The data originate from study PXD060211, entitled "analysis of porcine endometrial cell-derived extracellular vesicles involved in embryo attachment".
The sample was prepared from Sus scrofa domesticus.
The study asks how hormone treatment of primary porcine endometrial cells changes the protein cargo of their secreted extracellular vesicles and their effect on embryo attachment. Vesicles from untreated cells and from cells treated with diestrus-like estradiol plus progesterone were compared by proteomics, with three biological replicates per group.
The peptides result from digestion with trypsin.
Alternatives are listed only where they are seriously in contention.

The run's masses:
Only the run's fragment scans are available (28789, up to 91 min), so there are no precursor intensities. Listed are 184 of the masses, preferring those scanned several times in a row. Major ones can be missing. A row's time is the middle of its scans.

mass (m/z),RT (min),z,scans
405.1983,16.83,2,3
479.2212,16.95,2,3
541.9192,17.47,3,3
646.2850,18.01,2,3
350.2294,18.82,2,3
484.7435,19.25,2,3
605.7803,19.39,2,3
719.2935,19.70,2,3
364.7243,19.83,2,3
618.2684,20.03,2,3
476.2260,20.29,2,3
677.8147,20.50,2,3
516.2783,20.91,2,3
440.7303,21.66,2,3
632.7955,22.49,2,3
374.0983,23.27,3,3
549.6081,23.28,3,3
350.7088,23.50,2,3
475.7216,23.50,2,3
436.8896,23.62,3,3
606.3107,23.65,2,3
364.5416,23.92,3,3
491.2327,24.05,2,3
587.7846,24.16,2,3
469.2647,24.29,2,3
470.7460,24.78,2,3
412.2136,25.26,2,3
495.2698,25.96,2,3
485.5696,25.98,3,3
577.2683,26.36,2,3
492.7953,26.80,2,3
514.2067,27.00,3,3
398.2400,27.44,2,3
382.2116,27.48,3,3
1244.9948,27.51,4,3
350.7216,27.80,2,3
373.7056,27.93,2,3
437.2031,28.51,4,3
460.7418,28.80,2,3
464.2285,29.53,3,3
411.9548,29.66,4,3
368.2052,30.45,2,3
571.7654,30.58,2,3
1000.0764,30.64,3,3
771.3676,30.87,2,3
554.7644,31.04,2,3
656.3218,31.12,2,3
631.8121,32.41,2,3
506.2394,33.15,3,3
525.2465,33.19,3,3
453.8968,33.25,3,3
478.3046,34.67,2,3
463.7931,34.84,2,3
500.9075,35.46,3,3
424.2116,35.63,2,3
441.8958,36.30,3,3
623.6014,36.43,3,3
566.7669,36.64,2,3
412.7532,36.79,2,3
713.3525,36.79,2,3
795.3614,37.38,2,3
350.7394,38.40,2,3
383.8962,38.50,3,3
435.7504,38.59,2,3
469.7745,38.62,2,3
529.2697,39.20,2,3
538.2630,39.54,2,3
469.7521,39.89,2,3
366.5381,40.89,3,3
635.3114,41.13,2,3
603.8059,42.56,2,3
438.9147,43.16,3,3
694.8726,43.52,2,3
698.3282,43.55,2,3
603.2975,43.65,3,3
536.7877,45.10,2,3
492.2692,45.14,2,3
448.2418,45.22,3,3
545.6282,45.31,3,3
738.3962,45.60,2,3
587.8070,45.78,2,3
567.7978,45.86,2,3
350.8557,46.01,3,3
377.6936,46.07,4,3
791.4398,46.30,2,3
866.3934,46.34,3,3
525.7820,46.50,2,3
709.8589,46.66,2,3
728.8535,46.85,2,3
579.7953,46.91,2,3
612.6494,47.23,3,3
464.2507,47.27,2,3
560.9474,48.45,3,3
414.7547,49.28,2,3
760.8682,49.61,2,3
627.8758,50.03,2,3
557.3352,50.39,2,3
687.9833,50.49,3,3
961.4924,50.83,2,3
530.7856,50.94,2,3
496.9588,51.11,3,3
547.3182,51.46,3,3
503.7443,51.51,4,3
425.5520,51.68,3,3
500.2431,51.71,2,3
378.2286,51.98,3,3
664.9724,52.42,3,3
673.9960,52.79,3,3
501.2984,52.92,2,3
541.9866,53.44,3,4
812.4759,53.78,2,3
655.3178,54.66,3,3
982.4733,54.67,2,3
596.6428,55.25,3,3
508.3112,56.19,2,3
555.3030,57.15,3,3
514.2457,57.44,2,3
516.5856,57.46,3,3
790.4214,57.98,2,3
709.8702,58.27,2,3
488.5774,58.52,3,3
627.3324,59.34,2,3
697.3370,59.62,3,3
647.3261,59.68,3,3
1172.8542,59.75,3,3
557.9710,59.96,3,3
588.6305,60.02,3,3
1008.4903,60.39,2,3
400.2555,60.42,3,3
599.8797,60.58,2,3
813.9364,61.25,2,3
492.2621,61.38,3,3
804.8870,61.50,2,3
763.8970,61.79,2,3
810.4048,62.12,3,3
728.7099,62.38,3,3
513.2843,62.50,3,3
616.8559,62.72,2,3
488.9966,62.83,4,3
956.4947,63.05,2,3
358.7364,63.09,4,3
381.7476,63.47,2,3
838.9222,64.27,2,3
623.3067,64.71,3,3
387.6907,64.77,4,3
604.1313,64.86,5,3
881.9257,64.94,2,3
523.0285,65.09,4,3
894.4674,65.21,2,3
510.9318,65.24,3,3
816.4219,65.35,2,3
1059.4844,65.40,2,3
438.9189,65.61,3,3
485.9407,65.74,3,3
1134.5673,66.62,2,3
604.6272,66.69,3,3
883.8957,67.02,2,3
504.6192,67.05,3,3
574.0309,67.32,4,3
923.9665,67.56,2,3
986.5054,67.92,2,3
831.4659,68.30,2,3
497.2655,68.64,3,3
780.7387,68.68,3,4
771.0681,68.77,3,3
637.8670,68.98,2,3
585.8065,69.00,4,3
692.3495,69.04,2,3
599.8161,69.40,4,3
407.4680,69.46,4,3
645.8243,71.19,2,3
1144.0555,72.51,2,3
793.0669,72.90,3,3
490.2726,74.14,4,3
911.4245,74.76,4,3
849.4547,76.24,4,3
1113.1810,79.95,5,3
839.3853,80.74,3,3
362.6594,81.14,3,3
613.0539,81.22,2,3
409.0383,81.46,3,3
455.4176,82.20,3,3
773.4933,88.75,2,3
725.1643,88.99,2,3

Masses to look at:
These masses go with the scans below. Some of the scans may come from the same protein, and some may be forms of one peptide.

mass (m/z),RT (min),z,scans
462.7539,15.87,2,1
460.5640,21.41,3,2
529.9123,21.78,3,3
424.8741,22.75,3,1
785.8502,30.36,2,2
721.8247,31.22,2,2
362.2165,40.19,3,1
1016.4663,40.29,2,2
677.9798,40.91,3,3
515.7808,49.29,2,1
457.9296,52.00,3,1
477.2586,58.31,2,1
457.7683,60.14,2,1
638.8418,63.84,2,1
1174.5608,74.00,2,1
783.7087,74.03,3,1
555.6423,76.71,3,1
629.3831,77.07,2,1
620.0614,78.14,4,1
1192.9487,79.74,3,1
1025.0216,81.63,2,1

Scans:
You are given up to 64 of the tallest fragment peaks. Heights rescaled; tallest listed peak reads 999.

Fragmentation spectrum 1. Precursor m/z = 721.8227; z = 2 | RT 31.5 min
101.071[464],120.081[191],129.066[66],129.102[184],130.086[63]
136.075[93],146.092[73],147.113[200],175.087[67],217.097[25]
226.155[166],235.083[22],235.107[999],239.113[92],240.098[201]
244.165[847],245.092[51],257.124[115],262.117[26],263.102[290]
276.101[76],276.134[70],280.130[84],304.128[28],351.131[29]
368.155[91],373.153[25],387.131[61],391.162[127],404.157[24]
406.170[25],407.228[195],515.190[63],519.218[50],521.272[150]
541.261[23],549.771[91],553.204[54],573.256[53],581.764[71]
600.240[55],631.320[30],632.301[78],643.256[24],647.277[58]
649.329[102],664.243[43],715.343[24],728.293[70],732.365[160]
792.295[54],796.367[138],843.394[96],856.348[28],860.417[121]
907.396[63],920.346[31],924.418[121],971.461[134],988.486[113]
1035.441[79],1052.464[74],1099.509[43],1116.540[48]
Peaks accounted for: 147.113 = y1 | 244.165 = y2 | 407.228 = y3 | 521.272 = y4 | 649.329 = y5 | 796.367 = y6 | 924.418 = y7 | 263.102 = b2 | 391.162 = b3 | 519.218 = b4 | 647.277 = b5 | 129.102 = y1-H2O | 130.086 = y1-NH3 | 226.155 = y2-H2O | 632.301 = y5-NH3 | 732.365 = y6-CH4SO | 907.396 = y7-NH3 | 988.486 = y8-CH4SO | 1116.540 = y9-CH4SO | 245.092 = b2-H2O | 373.153 = b3-H2O | 235.107 = a2 | 257.124 = int QQ | 276.101 = int QM[Oxidation] | 276.134 = int FQ | 404.157 = int QQM[Oxidation] | 406.170 = int QNY | 553.204 = int M[Oxidation]QNY | 101.071 = immonium Q | 120.081 = immonium F | 136.075 = immonium Y
Proposed peptide: DFQQQM[Oxidation]QNYPK 99%
Protein: Tetraspanin (CD63, A0A0B8RZP2)

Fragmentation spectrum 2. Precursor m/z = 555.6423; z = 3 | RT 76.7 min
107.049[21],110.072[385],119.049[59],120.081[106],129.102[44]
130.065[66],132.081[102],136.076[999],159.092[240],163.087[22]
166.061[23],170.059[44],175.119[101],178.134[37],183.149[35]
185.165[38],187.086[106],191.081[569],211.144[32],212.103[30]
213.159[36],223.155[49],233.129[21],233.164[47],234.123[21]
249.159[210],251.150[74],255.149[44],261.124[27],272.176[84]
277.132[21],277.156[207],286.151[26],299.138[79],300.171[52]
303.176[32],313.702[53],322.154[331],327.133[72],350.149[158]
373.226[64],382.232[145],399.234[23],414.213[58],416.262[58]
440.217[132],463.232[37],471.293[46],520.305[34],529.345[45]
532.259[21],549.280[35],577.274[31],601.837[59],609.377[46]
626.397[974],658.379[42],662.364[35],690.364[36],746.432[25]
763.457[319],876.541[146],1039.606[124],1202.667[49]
Peaks accounted for: 175.119 = y1 | 303.176 = y2 | 416.262 = y3 | 529.345 = y4 | 626.397 = y5 | 313.702 = y5++ | 763.457 = y6 | 382.232 = y6++ | 876.541 = y7 | 1039.606 = y8 | 520.305 = y8++ | 1202.667 = y9 | 601.837 = y9++ | 658.379 = y10++ | 350.149 = b2 | 463.232 = b3 | 286.151 = y2-NH3 | 399.234 = y3-NH3 | 609.377 = y5-NH3 | 746.432 = y6-NH3 | 322.154 = a2 | 183.149 = int PI-CO | 211.144 = int PI | 223.155 = int LH-CO | 249.159 = int LY-CO | 251.150 = int LH | 272.176 = int WL-CO | 277.156 = int LY | 299.138 = int YY-CO | 300.171 = int WL | 327.133 = int YY | 414.213 = int YLH | 440.217 = int LYY | 577.274 = int YYLH | 110.072 = immonium H | 136.076 = immonium Y | 159.092 = immonium W
Proposed peptide: YWLYYLHPILQR 90%
Protein: Beta-1,4-galactosyltransferase (A0A8D0X4M0)

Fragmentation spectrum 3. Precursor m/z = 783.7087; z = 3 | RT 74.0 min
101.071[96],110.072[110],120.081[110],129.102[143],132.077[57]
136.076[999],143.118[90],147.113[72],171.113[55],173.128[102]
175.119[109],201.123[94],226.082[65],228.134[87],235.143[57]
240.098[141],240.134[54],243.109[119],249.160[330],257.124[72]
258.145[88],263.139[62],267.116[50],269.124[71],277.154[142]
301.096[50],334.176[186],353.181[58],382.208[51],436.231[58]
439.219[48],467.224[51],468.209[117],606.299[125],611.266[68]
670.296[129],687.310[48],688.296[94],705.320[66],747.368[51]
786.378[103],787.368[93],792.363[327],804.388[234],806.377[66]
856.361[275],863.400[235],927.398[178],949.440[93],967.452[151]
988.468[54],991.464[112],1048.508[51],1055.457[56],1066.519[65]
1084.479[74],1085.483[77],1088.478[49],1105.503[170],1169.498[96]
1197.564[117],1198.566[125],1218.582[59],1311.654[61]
Peaks accounted for: 175.119 = y1 | 436.231 = y3 | 670.296 = y5 | 856.361 = y7 | 927.398 = y8 | 1055.457 = y9 | 1169.498 = y10 | 257.124 = b2 | 705.320 = b6 | 804.388 = b7 | 967.452 = b8 | 1066.519 = b9 | 606.299 = y5-CH4SO | 792.363 = y7-CH4SO | 863.400 = y8-CH4SO | 991.464 = y9-CH4SO | 1105.503 = y10-CH4SO | 1218.582 = y11-CH4SO | 240.098 = b2-NH3 | 353.181 = b3-NH3 | 467.224 = b4-H2O | 468.209 = b4-NH3 | 687.310 = b6-H2O | 688.296 = b6-NH3 | 786.378 = b7-H2O | 787.368 = b7-NH3 | 949.440 = b8-H2O | 1048.508 = b9-H2O | 101.071 = a1 | 228.134 = int IN | 235.143 = int VY-CO | 243.109 = int NQ | 263.139 = int VY | 120.081 = immonium F | 136.076 = immonium Y
Proposed peptide: QQLDYGVYVINQAGESM[Oxidation]FNR as its M+1 isotope 99%
Protein: Beta-1,4-galactosyltransferase (A0A8D0X4M0)

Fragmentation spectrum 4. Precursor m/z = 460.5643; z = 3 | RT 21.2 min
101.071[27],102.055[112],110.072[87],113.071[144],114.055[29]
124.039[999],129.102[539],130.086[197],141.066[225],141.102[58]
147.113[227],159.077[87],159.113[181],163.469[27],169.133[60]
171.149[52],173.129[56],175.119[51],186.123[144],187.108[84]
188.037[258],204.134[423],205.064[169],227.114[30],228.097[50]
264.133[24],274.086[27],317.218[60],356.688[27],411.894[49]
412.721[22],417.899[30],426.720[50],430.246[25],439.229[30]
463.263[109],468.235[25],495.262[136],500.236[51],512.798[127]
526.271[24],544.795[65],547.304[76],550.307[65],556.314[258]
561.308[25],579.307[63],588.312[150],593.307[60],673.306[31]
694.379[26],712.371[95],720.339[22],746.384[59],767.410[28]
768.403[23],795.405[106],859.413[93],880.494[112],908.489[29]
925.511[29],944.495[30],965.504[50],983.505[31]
Peaks accounted for: 147.113 = y1 | 204.134 = y2 | 317.218 = y3 | 159.113 = y3++ | 746.384 = y7 | 495.262 = y9++ | 544.795 = y10++ | 588.312 = y11++ | 205.064 = b2 | 129.102 = y1-H2O | 130.086 = y1-NH3 | 186.123 = y2-H2O | 187.108 = y2-NH3 | 463.263 = y9-CH4SO++ | 512.798 = y10-CH4SO++ | 556.314 = y11-CH4SO++ | 579.307 = y11-H2O++ | 141.066 = b2-CH4SO | 228.097 = b3-CH4SO | 274.086 = b3-H2O | 439.229 = precursor-CH4SO+++
Proposed peptide: GM[Oxidation]SVSRPNAM[Oxidation]IGK 99%
Protein: Beta-1,4-galactosyltransferase (A0A8D0X4M0)

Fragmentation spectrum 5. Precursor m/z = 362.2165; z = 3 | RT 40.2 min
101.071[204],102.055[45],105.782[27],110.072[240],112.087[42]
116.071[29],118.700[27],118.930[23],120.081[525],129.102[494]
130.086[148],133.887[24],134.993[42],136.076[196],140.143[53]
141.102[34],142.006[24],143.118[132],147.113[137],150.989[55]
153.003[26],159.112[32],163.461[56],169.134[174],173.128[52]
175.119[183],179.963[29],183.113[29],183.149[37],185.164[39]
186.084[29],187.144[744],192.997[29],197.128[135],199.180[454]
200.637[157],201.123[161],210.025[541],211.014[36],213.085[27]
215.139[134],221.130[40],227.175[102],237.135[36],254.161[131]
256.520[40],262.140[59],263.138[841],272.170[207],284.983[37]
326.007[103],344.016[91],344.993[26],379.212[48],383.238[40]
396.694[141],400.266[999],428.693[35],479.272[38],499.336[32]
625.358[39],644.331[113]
Peaks accounted for: 147.113 = y1 | 400.266 = y3 | 200.637 = y3++ | 644.331 = y5 | 379.212 = y6++ | 215.139 = b2 | 129.102 = y1-H2O | 130.086 = y1-NH3 | 383.238 = y3-NH3 | 197.128 = b2-H2O | 187.144 = a2 | 102.055 = immonium E | 112.087 = immonium R-NH3
Proposed peptide: TLLIEDPRK 45%
Protein: Uteroferrin-associated basic protein 2 (P46202), if the peptide is right

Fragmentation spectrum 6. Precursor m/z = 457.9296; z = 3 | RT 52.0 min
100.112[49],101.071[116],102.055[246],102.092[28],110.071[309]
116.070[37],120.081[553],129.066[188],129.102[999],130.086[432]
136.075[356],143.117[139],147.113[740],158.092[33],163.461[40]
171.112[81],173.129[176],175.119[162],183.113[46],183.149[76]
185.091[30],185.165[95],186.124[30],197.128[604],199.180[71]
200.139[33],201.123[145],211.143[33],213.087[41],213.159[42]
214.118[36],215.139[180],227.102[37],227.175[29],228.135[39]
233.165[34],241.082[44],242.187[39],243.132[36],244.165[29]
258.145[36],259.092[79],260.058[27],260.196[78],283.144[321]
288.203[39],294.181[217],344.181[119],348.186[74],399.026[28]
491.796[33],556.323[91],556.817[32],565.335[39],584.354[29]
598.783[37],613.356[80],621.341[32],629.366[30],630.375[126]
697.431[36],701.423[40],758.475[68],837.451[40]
Peaks accounted for: 147.113 = y1 | 260.196 = y2 | 630.375 = y5 | 758.475 = y6 | 565.335 = y9++ | 243.132 = b2 | 129.102 = y1-H2O | 130.086 = y1-NH3 | 242.187 = y2-H2O | 613.356 = y5-NH3 | 491.796 = y8-H2O++ | 556.323 = y9-H2O++ | 556.817 = y9-NH3++ | 102.055 = a1 | 215.139 = a2 | 344.181 = a3 | 101.071 = immonium Q
Proposed peptide: EIEELKQELIK 98%
Protein: Aminoacyl tRNA synthetase complex interacting multifunctional protein 1 (AIMP1, A0A8D0S2R8)

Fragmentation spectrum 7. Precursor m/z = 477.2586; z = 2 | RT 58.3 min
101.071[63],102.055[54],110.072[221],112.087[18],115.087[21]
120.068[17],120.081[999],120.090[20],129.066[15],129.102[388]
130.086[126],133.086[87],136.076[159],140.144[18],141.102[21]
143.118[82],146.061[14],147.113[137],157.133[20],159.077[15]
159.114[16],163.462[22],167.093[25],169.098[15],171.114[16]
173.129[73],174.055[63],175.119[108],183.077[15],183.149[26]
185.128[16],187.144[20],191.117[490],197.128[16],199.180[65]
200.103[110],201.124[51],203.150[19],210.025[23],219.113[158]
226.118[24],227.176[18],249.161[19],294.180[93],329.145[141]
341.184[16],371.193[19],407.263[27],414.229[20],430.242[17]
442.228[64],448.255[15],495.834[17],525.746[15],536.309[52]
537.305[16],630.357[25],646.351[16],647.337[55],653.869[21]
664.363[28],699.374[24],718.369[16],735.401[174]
Peaks accounted for: 147.113 = y1 | 294.180 = y2 | 407.263 = y3 | 536.309 = y4 | 664.363 = y5 | 735.401 = y6 | 219.113 = b2 | 129.102 = y1-H2O | 130.086 = y1-NH3 | 646.351 = y5-H2O | 647.337 = y5-NH3 | 718.369 = y6-NH3 | 191.117 = a2 | 200.103 = int AQ | 329.145 = int AQE | 371.193 = int QEL | 442.228 = int AQEL | 101.071 = immonium Q | 102.055 = immonium E | 120.081 = immonium F
Proposed peptide: AFAQELFK 99%
Protein: Uteroferrin-associated basic protein 2 (P46202)

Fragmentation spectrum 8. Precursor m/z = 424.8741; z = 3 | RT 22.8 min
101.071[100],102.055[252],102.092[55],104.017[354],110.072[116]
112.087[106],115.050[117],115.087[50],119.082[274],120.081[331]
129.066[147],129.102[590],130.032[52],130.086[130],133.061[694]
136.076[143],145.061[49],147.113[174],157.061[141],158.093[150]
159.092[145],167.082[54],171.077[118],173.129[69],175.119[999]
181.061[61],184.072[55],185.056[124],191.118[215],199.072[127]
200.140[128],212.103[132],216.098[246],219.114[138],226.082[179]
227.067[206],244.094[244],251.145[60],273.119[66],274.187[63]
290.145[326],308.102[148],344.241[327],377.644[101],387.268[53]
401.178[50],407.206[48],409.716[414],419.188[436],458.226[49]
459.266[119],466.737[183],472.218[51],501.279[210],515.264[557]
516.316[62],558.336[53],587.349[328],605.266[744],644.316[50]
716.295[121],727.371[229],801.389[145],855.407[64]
Peaks accounted for: 175.119 = y1 | 290.145 = y2 | 219.114 = y3++ | 409.716 = y6++ | 466.737 = y7++ | 515.264 = y8++ | 244.094 = b2 | 158.093 = y1-NH3 | 273.119 = y2-NH3 | 801.389 = y6-NH3 | 458.226 = y7-NH3++ | 226.082 = b2-H2O | 227.067 = b2-NH3 | 216.098 = a2 | 644.316 = int PQRFD | 101.071 = immonium Q | 102.055 = immonium E | 112.087 = immonium R-NH3 | 120.081 = immonium F
Proposed peptide: NEPNPQRFDR 99%
Protein: Beta-1,4-galactosyltransferase (A0A8D0X4M0)

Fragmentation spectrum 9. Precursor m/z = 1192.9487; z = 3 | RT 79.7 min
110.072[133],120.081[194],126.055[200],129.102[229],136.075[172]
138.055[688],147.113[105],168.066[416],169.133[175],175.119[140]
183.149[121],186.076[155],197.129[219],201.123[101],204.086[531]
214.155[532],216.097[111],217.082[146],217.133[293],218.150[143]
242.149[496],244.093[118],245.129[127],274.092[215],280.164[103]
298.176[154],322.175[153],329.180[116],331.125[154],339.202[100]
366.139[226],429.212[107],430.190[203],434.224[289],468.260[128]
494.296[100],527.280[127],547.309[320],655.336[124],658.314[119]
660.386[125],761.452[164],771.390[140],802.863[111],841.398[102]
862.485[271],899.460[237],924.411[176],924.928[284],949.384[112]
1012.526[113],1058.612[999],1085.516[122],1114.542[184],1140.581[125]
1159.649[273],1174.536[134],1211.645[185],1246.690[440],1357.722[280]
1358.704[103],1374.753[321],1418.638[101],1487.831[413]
Peaks accounted for: 147.113 = y1 | 218.150 = y2 | 434.224 = y4 | 547.309 = y5 | 660.386 = y6 | 862.485 = y8 | 1058.612 = y10 | 1159.649 = y11 | 1246.690 = y12 | 1374.753 = y13 | 1487.831 = y14 | 242.149 = b2 | 339.202 = b3 | 899.460 = b9 | 1211.645 = b12 | 129.102 = y1-H2O | 201.123 = y2-NH3 | 329.180 = y3-H2O | 1357.722 = y13-NH3 | 322.175 = b3-NH3 | 468.260 = b4-H2O | 214.155 = a2 | 169.133 = int PV-CO | 197.129 = int PV | 216.097 = int QS | 217.082 = int SE | 217.133 = int PF-CO | 244.093 = int EN | 245.129 = int PF | 280.164 = int TPV-H2O | 298.176 = int TPV | 331.125 = int SEN | 429.212 = int PFPS | 430.190 = int VSEN | 527.280 = int PSGTAL | 120.081 = immonium F
Proposed peptide: QIPFPSGTALQADSM[Oxidation]VSENVIQSTPVTTILSEAK as its M+1 isotope 85%
Protein: Aminoacyl tRNA synthetase complex interacting multifunctional protein 1 (AIMP1, A0A8D0S2R8)

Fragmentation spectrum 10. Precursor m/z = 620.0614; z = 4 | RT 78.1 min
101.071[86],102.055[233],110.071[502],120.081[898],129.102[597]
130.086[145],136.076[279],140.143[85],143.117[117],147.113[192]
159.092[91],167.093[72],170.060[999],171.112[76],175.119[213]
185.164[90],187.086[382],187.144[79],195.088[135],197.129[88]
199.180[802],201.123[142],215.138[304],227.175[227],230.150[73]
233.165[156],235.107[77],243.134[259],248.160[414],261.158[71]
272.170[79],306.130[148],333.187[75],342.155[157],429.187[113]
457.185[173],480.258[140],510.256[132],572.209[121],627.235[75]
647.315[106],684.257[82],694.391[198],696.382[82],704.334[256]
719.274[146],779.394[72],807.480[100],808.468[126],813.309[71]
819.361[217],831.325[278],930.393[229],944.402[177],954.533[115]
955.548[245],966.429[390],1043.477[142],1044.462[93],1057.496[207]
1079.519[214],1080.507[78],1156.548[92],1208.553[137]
Peaks accounted for: 147.113 = y1 | 248.160 = y2 | 510.256 = y4 | 647.315 = y5 | 704.334 = y6 | 819.361 = y7 | 966.429 = y8 | 1079.519 = y9 | 1208.553 = y10 | 227.175 = b2 | 1057.496 = b10 | 129.102 = y1-H2O | 130.086 = y1-NH3 | 230.150 = y2-H2O | 1043.477 = y19-H2O++ | 199.180 = a2 | 342.155 = int FGH | 429.187 = int FGHS | 457.185 = int FDGH | 102.055 = immonium E | 110.071 = immonium H | 120.081 = immonium F
Proposed peptide: LLFGHSTEGDVLELFDGHFDTK 90%
Protein: Enolase-phosphatase 1 (A0A8D0RS86)

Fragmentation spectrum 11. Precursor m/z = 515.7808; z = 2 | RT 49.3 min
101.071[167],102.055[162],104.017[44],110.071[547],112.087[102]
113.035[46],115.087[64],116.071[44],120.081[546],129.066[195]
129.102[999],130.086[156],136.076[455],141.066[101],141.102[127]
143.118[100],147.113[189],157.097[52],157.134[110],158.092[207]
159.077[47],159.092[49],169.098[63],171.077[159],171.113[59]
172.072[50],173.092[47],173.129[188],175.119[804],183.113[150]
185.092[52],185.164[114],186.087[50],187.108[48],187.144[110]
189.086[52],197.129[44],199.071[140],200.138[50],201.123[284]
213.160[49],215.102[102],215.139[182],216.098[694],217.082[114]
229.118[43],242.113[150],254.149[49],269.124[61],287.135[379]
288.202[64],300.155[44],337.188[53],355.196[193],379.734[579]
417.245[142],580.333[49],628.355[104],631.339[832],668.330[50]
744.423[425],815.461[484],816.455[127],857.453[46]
Peaks accounted for: 175.119 = y1 | 417.245 = y3 | 631.339 = y5 | 744.423 = y6 | 815.461 = y7 | 216.098 = b2 | 287.135 = b3 | 158.092 = y1-NH3 | 199.071 = b2-NH3 | 269.124 = b3-H2O | 300.155 = int AID | 102.055 = immonium E | 112.087 = immonium R-NH3
Proposed peptide: TNAIDVLER 99%
Protein: Uteroferrin-associated basic protein 2 (P46202)

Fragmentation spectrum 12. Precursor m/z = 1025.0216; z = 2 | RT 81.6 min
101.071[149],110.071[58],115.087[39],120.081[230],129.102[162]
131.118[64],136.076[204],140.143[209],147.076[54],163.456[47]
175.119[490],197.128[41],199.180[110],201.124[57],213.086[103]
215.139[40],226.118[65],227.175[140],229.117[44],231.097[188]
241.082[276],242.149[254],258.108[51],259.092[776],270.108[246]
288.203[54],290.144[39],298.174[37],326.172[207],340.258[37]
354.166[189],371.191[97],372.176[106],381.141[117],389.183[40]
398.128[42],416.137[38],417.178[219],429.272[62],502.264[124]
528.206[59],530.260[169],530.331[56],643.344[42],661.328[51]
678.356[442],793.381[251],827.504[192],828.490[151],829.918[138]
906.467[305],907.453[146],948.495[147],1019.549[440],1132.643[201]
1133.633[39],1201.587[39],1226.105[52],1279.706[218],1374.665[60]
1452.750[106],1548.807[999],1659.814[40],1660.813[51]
Peaks accounted for: 175.119 = y1 | 290.144 = y2 | 678.356 = y5 | 793.381 = y6 | 906.467 = y7 | 1019.549 = y8 | 1132.643 = y9 | 1279.706 = y10 | 1548.807 = y13 | 259.092 = b2 | 372.176 = b3 | 661.328 = y5-NH3 | 241.082 = b2-H2O | 354.166 = b3-H2O | 231.097 = a2 | 199.180 = int II-CO | 201.124 = int ID-CO | 226.118 = int QP | 227.175 = int II | 229.117 = int ID | 242.149 = int IQ | 270.108 = int PGD | 340.258 = int III | 371.191 = int EIQ | 417.178 = int PGDF | 530.260 = int PGDFI | 643.344 = int PGDFII | 101.071 = immonium Q | 120.081 = immonium F
Proposed peptide: EEIQPGDFIIIDQFIDR as its M+1 isotope 95%
Protein: S-methyl-5'-thioadenosine phosphorylase (MTAP, A0A8D1JYN7)

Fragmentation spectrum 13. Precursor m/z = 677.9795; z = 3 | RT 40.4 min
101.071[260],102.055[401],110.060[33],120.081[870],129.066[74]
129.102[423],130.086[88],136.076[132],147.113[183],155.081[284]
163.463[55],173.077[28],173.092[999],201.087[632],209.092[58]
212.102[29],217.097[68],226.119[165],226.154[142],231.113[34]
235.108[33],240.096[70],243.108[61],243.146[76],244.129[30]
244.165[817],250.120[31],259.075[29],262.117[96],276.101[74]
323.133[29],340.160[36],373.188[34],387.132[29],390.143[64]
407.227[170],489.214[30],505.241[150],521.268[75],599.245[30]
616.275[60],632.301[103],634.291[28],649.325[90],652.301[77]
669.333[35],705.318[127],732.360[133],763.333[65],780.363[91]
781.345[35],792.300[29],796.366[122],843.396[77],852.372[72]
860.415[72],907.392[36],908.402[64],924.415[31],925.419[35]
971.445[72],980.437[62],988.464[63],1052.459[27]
Relative to scan 1, the neutral mass is about 589.29 Da heavier. Shared peaks include scan 1's y1, y2, y3, y4, y5, y6 and y7. Shifted by that mass: that scan's b2 to 852.372 (b7 here), b3 to 980.437 (b8 here).
Peaks accounted for: 147.113 = y1 | 244.165 = y2 | 407.227 = y3 | 521.268 = y4 | 649.325 = y5 | 796.366 = y6 | 924.415 = y7 | 201.087 = b2 | 705.318 = b6 | 852.372 = b7 | 980.437 = b8 | 129.102 = y1-H2O | 130.086 = y1-NH3 | 226.154 = y2-H2O | 632.301 = y5-NH3 | 732.360 = y6-CH4SO | 907.392 = y7-NH3 | 173.092 = a2 | 243.108 = int QN | 243.146 = int NK | 244.129 = int KD | 262.117 = int FN | 276.101 = int QM[Oxidation] | 390.143 = int M[Oxidation]QN | 505.241 = int FNKD | 101.071 = immonium Q | 102.055 = immonium E | 120.081 = immonium F | 136.076 = immonium Y | 925.419 = y7 M+1
Proposed peptide: AEFNKDFQQQM[Oxidation]QNYPK 99%
Protein: Tetraspanin (CD63, A0A0B8RZP2)

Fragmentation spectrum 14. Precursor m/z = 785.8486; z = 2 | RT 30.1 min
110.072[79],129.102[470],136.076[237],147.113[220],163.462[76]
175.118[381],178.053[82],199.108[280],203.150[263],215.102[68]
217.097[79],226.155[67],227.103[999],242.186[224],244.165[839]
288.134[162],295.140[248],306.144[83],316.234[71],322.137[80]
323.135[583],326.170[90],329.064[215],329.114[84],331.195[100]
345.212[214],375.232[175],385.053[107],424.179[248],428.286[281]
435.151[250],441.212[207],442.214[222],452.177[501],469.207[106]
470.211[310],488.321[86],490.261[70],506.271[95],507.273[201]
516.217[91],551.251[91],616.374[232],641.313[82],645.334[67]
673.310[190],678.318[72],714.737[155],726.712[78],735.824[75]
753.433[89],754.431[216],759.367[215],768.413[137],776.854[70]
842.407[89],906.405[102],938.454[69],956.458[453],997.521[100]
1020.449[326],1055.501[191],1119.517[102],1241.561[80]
Peaks accounted for: 147.113 = y1 | 244.165 = y2 | 345.212 = y3 | 645.334 = y5 | 759.367 = y7 | 906.405 = y8 | 1020.449 = y9 | 1119.517 = y10 | 673.310 = y12++ | 323.135 = b3 | 452.177 = b4 | 551.251 = b5 | 129.102 = y1-H2O | 226.155 = y2-H2O | 490.261 = y4-H2O | 842.407 = y8-CH4SO | 956.458 = y9-CH4SO | 641.313 = y12-CH4SO++ | 435.151 = b4-NH3 | 295.140 = a3 | 424.179 = a4 | 776.854 = precursor-H2O++ | 326.170 = int PEV | 110.072 = immonium H | 136.076 = immonium Y
Proposed peptide: [Gln->pyro-Glu]-QNPEVNM[Oxidation]GGHYTPK 99%
Protein: Beta-1,4-galactosyltransferase (A0A8D0X4M0)

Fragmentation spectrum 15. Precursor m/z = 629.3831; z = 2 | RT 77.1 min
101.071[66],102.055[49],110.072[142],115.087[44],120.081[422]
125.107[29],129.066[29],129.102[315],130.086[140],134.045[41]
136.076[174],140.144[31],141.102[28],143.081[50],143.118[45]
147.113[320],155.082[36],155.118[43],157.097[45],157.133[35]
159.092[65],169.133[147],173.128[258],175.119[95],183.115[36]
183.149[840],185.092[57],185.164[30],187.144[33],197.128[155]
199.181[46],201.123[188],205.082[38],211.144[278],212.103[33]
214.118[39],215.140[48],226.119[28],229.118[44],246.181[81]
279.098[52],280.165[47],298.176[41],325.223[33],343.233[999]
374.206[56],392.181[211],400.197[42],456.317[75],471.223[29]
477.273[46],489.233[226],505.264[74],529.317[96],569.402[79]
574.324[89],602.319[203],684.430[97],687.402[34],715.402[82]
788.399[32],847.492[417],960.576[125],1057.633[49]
Peaks accounted for: 147.113 = y1 | 246.181 = y2 | 343.233 = y3 | 456.317 = y4 | 569.402 = y5 | 684.430 = y6 | 847.492 = y7 | 960.576 = y8 | 1057.633 = y9 | 529.317 = y9++ | 201.123 = b2 | 298.176 = b3 | 574.324 = b5 | 129.102 = y1-H2O | 130.086 = y1-NH3 | 325.223 = y3-H2O | 183.115 = b2-H2O | 280.165 = b3-H2O | 173.128 = a2 | 157.097 = int SP-CO | 169.133 = int PV-CO | 183.149 = int PI-CO | 185.092 = int SP | 197.128 = int PV | 211.144 = int PI | 229.118 = int DL | 279.098 = int YD | 374.206 = int PIY | 392.181 = int IYD | 489.233 = int PIYD | 505.264 = int IYDL | 602.319 = int PIYDL | 715.402 = int PIYDLI | 136.076 = immonium Y
Proposed peptide: LSPIYDLIPVK 90%
Protein: Complement component C9 (C9, A0A8D1TYD7)

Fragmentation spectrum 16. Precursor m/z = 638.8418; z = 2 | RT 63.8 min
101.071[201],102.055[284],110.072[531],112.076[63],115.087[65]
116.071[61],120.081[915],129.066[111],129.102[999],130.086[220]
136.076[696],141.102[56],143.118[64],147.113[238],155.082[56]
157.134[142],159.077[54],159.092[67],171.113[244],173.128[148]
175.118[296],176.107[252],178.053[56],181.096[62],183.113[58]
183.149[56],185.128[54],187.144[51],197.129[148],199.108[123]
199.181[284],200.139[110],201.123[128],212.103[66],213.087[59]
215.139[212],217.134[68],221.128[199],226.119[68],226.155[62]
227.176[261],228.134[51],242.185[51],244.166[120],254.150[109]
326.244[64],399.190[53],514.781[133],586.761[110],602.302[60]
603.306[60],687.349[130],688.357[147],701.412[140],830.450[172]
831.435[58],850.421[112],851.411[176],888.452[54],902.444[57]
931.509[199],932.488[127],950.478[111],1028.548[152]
Peaks accounted for: 147.113 = y1 | 701.412 = y6 | 830.450 = y7 | 931.509 = y8 | 1028.548 = y9 | 514.781 = y9++ | 129.102 = y1-H2O | 130.086 = y1-NH3 | 242.185 = y2-H2O | 221.128 = a2 | 101.071 = immonium Q | 102.055 = immonium E | 120.081 = immonium F
Proposed peptide: FTPTEAIEQLK 99%
Protein: Complement component C9 (C9, A0A8D1TYD7)

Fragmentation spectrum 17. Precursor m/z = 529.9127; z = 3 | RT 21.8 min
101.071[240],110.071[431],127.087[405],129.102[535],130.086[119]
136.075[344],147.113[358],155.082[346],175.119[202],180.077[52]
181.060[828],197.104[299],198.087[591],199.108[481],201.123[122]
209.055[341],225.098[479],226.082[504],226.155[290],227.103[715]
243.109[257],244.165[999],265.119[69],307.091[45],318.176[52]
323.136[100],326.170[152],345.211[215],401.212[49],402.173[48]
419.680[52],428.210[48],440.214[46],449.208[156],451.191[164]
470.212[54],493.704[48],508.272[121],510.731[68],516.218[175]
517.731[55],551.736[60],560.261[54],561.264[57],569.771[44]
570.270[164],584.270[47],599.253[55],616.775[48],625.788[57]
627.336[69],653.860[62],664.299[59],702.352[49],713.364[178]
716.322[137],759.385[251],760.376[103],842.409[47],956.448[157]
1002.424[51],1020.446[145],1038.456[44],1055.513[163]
Relative to scan 14, the neutral mass is about 17.03 Da heavier. Shared peaks include that scan's y1, y2, y3, y7 and y9.
Peaks accounted for: 147.113 = y1 | 244.165 = y2 | 345.211 = y3 | 508.272 = y4 | 702.352 = y6 | 759.385 = y7 | 1020.446 = y9 | 510.731 = y9++ | 560.261 = y10++ | 449.208 = y12+++ | 243.109 = b2 | 129.102 = y1-H2O | 130.086 = y1-NH3 | 226.155 = y2-H2O | 627.336 = y5-H2O | 842.409 = y8-CH4SO | 956.448 = y9-CH4SO | 225.098 = b2-H2O | 226.082 = b2-NH3 | 323.136 = b3-NH3 | 451.191 = b4-H2O | 664.299 = b6-H2O | 101.071 = a1 | 326.170 = int PEV | 402.173 = int HYT | 440.214 = int NPEV | 110.071 = immonium H | 136.075 = immonium Y
Proposed peptide: QNPEVNM[Oxidation]GGHYTPK 99%
Protein: Beta-1,4-galactosyltransferase (A0A8D0X4M0)

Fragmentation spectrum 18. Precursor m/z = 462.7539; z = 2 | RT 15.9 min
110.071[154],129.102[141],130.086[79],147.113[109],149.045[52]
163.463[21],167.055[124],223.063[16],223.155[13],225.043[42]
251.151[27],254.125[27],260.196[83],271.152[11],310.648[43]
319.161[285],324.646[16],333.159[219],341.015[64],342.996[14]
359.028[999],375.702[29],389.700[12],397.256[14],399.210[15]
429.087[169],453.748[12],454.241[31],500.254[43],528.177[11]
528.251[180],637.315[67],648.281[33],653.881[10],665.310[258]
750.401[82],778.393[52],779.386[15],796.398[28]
Peaks accounted for: 147.113 = y1 | 260.196 = y2 | 397.256 = y3 | 271.152 = b2 | 399.210 = b3 | 528.251 = b4 | 665.310 = b5 | 333.159 = b5++ | 778.393 = b6 | 389.700 = b6++ | 129.102 = y1-H2O | 130.086 = y1-NH3 | 254.125 = b2-NH3 | 648.281 = b5-NH3 | 324.646 = b5-NH3++ | 500.254 = a4 | 637.315 = a5 | 750.401 = a6 | 453.748 = precursor-H2O++ | 454.241 = precursor-NH3++ | 110.071 = immonium H
Proposed peptide: NRQEHLK 99%
Protein: Beta-1,4-galactosyltransferase (A0A8D0X4M0)

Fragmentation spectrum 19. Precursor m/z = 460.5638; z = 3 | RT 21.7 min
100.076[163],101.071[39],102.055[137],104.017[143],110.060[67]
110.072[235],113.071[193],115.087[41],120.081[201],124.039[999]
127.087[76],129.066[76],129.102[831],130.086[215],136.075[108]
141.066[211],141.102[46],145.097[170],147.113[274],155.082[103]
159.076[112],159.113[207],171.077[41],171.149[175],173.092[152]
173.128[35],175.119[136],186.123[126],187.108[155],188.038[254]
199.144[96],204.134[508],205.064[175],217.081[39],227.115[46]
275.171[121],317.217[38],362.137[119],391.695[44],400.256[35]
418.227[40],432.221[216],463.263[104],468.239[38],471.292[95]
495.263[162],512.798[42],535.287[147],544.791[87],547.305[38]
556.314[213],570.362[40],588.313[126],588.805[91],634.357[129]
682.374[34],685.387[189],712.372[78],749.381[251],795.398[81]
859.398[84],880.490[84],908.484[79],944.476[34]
Same precursor as scan 4. The peaks in common include that scan's b2, y1, y2, y3, y3++, y9++ and y11++.
Peaks accounted for: 147.113 = y1 | 204.134 = y2 | 317.217 = y3 | 159.113 = y3++ | 535.287 = y5 | 495.263 = y9++ | 588.313 = y11++ | 205.064 = b2 | 129.102 = y1-H2O | 130.086 = y1-NH3 | 186.123 = y2-H2O | 187.108 = y2-NH3 | 400.256 = y4-CH4SO | 471.292 = y5-CH4SO | 463.263 = y9-CH4SO++ | 556.314 = y11-CH4SO++ | 141.066 = b2-CH4SO
Proposed peptide: GM[Oxidation]SVSRPNAM[Oxidation]IGK 99%
Protein: Beta-1,4-galactosyltransferase (A0A8D0X4M0)

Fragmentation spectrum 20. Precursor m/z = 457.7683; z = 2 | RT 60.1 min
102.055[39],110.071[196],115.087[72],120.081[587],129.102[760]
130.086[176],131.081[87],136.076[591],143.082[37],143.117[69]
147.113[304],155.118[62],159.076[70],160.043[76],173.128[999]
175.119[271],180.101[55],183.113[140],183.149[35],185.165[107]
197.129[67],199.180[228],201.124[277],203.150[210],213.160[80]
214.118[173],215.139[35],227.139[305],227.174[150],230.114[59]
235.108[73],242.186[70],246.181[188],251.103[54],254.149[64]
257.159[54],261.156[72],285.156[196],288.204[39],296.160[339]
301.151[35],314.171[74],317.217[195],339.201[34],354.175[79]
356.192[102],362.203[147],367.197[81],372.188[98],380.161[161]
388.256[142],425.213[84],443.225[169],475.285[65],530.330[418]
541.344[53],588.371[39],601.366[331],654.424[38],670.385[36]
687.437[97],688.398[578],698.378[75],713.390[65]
Peaks accounted for: 147.113 = y1 | 246.181 = y2 | 317.217 = y3 | 388.256 = y4 | 530.330 = y6 | 601.366 = y7 | 688.398 = y8 | 227.139 = b2 | 314.171 = b3 | 129.102 = y1-H2O | 130.086 = y1-NH3 | 670.385 = y8-H2O | 296.160 = b3-H2O | 367.197 = b4-H2O | 214.118 = int AAA | 230.114 = int SAA | 285.156 = int AAAA | 301.151 = int SAAA
Proposed peptide: [Acetyl]-ALSAAAAAVK 99%
Protein: S-methyl-5'-thioadenosine phosphorylase (MTAP, A0A8D1JYN7)

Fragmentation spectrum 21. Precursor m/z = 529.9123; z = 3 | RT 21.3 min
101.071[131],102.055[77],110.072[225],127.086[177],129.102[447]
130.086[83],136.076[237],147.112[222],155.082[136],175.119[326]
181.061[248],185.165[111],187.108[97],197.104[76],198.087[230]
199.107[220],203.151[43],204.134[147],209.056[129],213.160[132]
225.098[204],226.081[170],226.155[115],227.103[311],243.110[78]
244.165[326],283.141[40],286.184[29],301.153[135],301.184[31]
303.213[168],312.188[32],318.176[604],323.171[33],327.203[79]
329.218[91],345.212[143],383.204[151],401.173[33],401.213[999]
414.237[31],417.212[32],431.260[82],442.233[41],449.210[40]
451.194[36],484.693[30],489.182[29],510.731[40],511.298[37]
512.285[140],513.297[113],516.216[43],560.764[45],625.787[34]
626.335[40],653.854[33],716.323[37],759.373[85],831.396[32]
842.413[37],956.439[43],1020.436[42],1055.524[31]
The same precursor as scan 17. Shared peaks include that scan's b2, y1, y2, y3, y7, y9++ and y12+++.
Peaks accounted for: 147.112 = y1 | 244.165 = y2 | 345.212 = y3 | 323.171 = y5++ | 759.373 = y7 | 510.731 = y9++ | 449.210 = y12+++ | 243.110 = b2 | 129.102 = y1-H2O | 130.086 = y1-NH3 | 226.155 = y2-H2O | 327.203 = y3-H2O | 842.413 = y8-CH4SO | 1055.524 = y10-CH4SO | 225.098 = b2-H2O | 226.081 = b2-NH3 | 451.194 = b4-H2O | 101.071 = a1 | 102.055 = immonium E | 110.072 = immonium H | 136.076 = immonium Y
Proposed peptide: QNPEVNM[Oxidation]GGHYTPK 99%
Protein: Beta-1,4-galactosyltransferase (A0A8D0X4M0)

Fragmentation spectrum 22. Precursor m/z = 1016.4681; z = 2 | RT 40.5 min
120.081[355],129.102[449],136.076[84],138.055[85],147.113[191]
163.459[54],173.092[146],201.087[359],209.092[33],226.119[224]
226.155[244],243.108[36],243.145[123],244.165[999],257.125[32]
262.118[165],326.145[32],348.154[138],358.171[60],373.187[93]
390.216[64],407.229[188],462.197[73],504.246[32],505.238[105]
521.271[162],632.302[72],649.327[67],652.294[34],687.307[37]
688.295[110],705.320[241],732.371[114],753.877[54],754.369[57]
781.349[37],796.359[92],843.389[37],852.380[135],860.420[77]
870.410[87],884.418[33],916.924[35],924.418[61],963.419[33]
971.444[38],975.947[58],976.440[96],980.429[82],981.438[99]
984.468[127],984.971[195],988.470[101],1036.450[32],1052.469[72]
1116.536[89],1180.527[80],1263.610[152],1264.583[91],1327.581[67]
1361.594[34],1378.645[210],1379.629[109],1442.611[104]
The same neutral mass as scan 13, at another charge and at about the same time. Shared peaks include that scan's b8, y1, y2, y3, y4, y5, y6 and y7.
Peaks accounted for: 147.113 = y1 | 244.165 = y2 | 407.229 = y3 | 521.271 = y4 | 649.327 = y5 | 796.359 = y6 | 924.418 = y7 | 1052.469 = y8 | 1180.527 = y9 | 1442.611 = y11 | 201.087 = b2 | 348.154 = b3 | 462.197 = b4 | 705.320 = b6 | 852.380 = b7 | 980.429 = b8 | 129.102 = y1-H2O | 226.155 = y2-H2O | 504.246 = y4-NH3 | 632.302 = y5-NH3 | 860.420 = y7-CH4SO | 1116.536 = y9-CH4SO | 1263.610 = y10-CH4SO | 687.307 = b6-H2O | 688.295 = b6-NH3 | 963.419 = b8-NH3 | 173.092 = a2 | 984.468 = precursor-CH4SO++ | 243.108 = int QN | 243.145 = int NK | 257.125 = int QQ | 262.118 = int FN | 358.171 = int NKD | 505.238 = int FNKD | 120.081 = immonium F | 136.076 = immonium Y | 981.438 = b8 M+1 | 984.971 = precursor-CH4SO++ M+1
Proposed peptide: AEFNKDFQQQM[Oxidation]QNYPK 99%
Protein: Tetraspanin (CD63, A0A0B8RZP2)

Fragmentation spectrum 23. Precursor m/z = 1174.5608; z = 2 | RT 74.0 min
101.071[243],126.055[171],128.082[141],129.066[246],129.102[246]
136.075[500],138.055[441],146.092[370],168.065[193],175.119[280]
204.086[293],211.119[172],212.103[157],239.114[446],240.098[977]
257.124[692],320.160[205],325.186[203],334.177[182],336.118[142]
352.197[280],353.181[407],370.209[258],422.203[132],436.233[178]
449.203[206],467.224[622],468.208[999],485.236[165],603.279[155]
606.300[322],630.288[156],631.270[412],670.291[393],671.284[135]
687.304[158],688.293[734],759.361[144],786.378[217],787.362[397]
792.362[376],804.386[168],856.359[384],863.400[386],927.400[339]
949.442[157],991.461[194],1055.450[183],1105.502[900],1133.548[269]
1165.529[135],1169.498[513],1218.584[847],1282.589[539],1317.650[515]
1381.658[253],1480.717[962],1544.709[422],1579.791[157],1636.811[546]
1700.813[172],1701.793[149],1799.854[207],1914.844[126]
Peaks accounted for: 175.119 = y1 | 436.233 = y3 | 670.291 = y5 | 856.359 = y7 | 927.400 = y8 | 1055.450 = y9 | 1169.498 = y10 | 1282.589 = y11 | 1381.658 = y12 | 1544.709 = y13 | 1700.813 = y15 | 257.124 = b2 | 370.209 = b3 | 485.236 = b4 | 804.386 = b7 | 606.300 = y5-CH4SO | 792.362 = y7-CH4SO | 863.400 = y8-CH4SO | 991.461 = y9-CH4SO | 1105.502 = y10-CH4SO | 1218.584 = y11-CH4SO | 1317.650 = y12-CH4SO | 1480.717 = y13-CH4SO | 1579.791 = y14-CH4SO | 1636.811 = y15-CH4SO | 239.114 = b2-H2O | 240.098 = b2-NH3 | 352.197 = b3-H2O | 353.181 = b3-NH3 | 467.224 = b4-H2O | 468.208 = b4-NH3 | 630.288 = b5-H2O | 631.270 = b5-NH3 | 687.304 = b6-H2O | 688.293 = b6-NH3 | 786.378 = b7-H2O | 787.362 = b7-NH3 | 949.442 = b8-H2O | 101.071 = a1 | 1165.529 = precursor-H2O++ | 129.066 = int AG | 320.160 = int YGV | 336.118 = int DYG | 449.203 = int LDYG | 136.075 = immonium Y
Proposed peptide: QQLDYGVYVINQAGESM[Oxidation]FNR 90%
Protein: Beta-1,4-galactosyltransferase (A0A8D0X4M0)

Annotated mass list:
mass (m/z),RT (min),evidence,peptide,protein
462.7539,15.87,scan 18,NRQEHLK,"Beta-1,4-galactosyltransferase (A0A8D0X4M0)"
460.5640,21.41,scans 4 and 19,GM[Oxidation]SVSRPNAM[Oxidation]IGK,"Beta-1,4-galactosyltransferase (A0A8D0X4M0)"
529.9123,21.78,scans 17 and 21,QNPEVNM[Oxidation]GGHYTPK,"Beta-1,4-galactosyltransferase (A0A8D0X4M0)"
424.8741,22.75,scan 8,NEPNPQRFDR,"Beta-1,4-galactosyltransferase (A0A8D0X4M0)"
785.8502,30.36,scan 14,[Gln->pyro-Glu]-QNPEVNM[Oxidation]GGHYTPK,"Beta-1,4-galactosyltransferase (A0A8D0X4M0)"
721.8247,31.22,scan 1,DFQQQM[Oxidation]QNYPK,CD63
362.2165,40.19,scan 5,TLLIEDPRK (only a guess),"Uteroferrin-associated basic protein 2 (P46202), if the peptide is right"
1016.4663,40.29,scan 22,AEFNKDFQQQM[Oxidation]QNYPK,CD63
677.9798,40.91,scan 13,AEFNKDFQQQM[Oxidation]QNYPK,CD63
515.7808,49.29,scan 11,TNAIDVLER,Uteroferrin-associated basic protein 2 (P46202)
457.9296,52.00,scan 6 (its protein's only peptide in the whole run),EIEELKQELIK,AIMP1 (rests on one peptide)
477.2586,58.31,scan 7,AFAQELFK,Uteroferrin-associated basic protein 2 (P46202)
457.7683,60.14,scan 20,[Acetyl]-ALSAAAAAVK,MTAP
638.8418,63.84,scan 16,FTPTEAIEQLK,Complement component C9 (A0A8D1TYD7)
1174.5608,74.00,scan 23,QQLDYGVYVINQAGESM[Oxidation]FNR,"Beta-1,4-galactosyltransferase (A0A8D0X4M0)"
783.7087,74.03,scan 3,QQLDYGVYVINQAGESM[Oxidation]FNR as its M+1 isotope,"Beta-1,4-galactosyltransferase (A0A8D0X4M0)"
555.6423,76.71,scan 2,YWLYYLHPILQR,"Beta-1,4-galactosyltransferase (A0A8D0X4M0)"
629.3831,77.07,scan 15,LSPIYDLIPVK,Complement component C9 (A0A8D1TYD7)
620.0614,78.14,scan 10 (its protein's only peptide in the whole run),LLFGHSTEGDVLELFDGHFDTK,Enolase-phosphatase 1 (A0A8D0RS86) (rests on one peptide)
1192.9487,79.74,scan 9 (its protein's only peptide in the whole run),QIPFPSGTALQADSM[Oxidation]VSENVIQSTPVTTILSEAK as its M+1 isotope,AIMP1 (rests on one peptide)
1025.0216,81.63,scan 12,EEIQPGDFIIIDQFIDR as its M+1 isotope,MTAP

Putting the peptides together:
- Scans 1, 13 and 22: 2 peptides of Tetraspanin (CD63, A0A0B8RZP2). These scans cover residues 113-128 of its 237 residues.
- Scans 2, 3, 4, 8, 14, 17, 18, 19, 21 and 23: 6 peptides of Beta-1,4-galactosyltransferase (A0A8D0X4M0). These scans cover residues 160-173, 189-227, 328-340 and 352-361 of its 401 residues.
- Scans 6 and 9: 2 peptides of Aminoacyl tRNA synthetase complex interacting multifunctional protein 1 (AIMP1, A0A8D0S2R8). These scans cover residues 58-68 and 77-110 of its 343 residues.
- Scans 7 and 11: 2 peptides of Uteroferrin-associated basic protein 2 (P46202). These scans cover residues 56-63 and 98-106 of its 420 residues. Scan 5 may belong here too.
- Scans 12 and 20: 2 peptides of S-methyl-5'-thioadenosine phosphorylase (MTAP, A0A8D1JYN7). These scans cover residues 83-92 and 181-197 of its 364 residues.
- Scans 15 and 16: 2 peptides of Complement component C9 (C9, A0A8D1TYD7). These scans cover residues 243-253 and 477-487 of its 605 residues.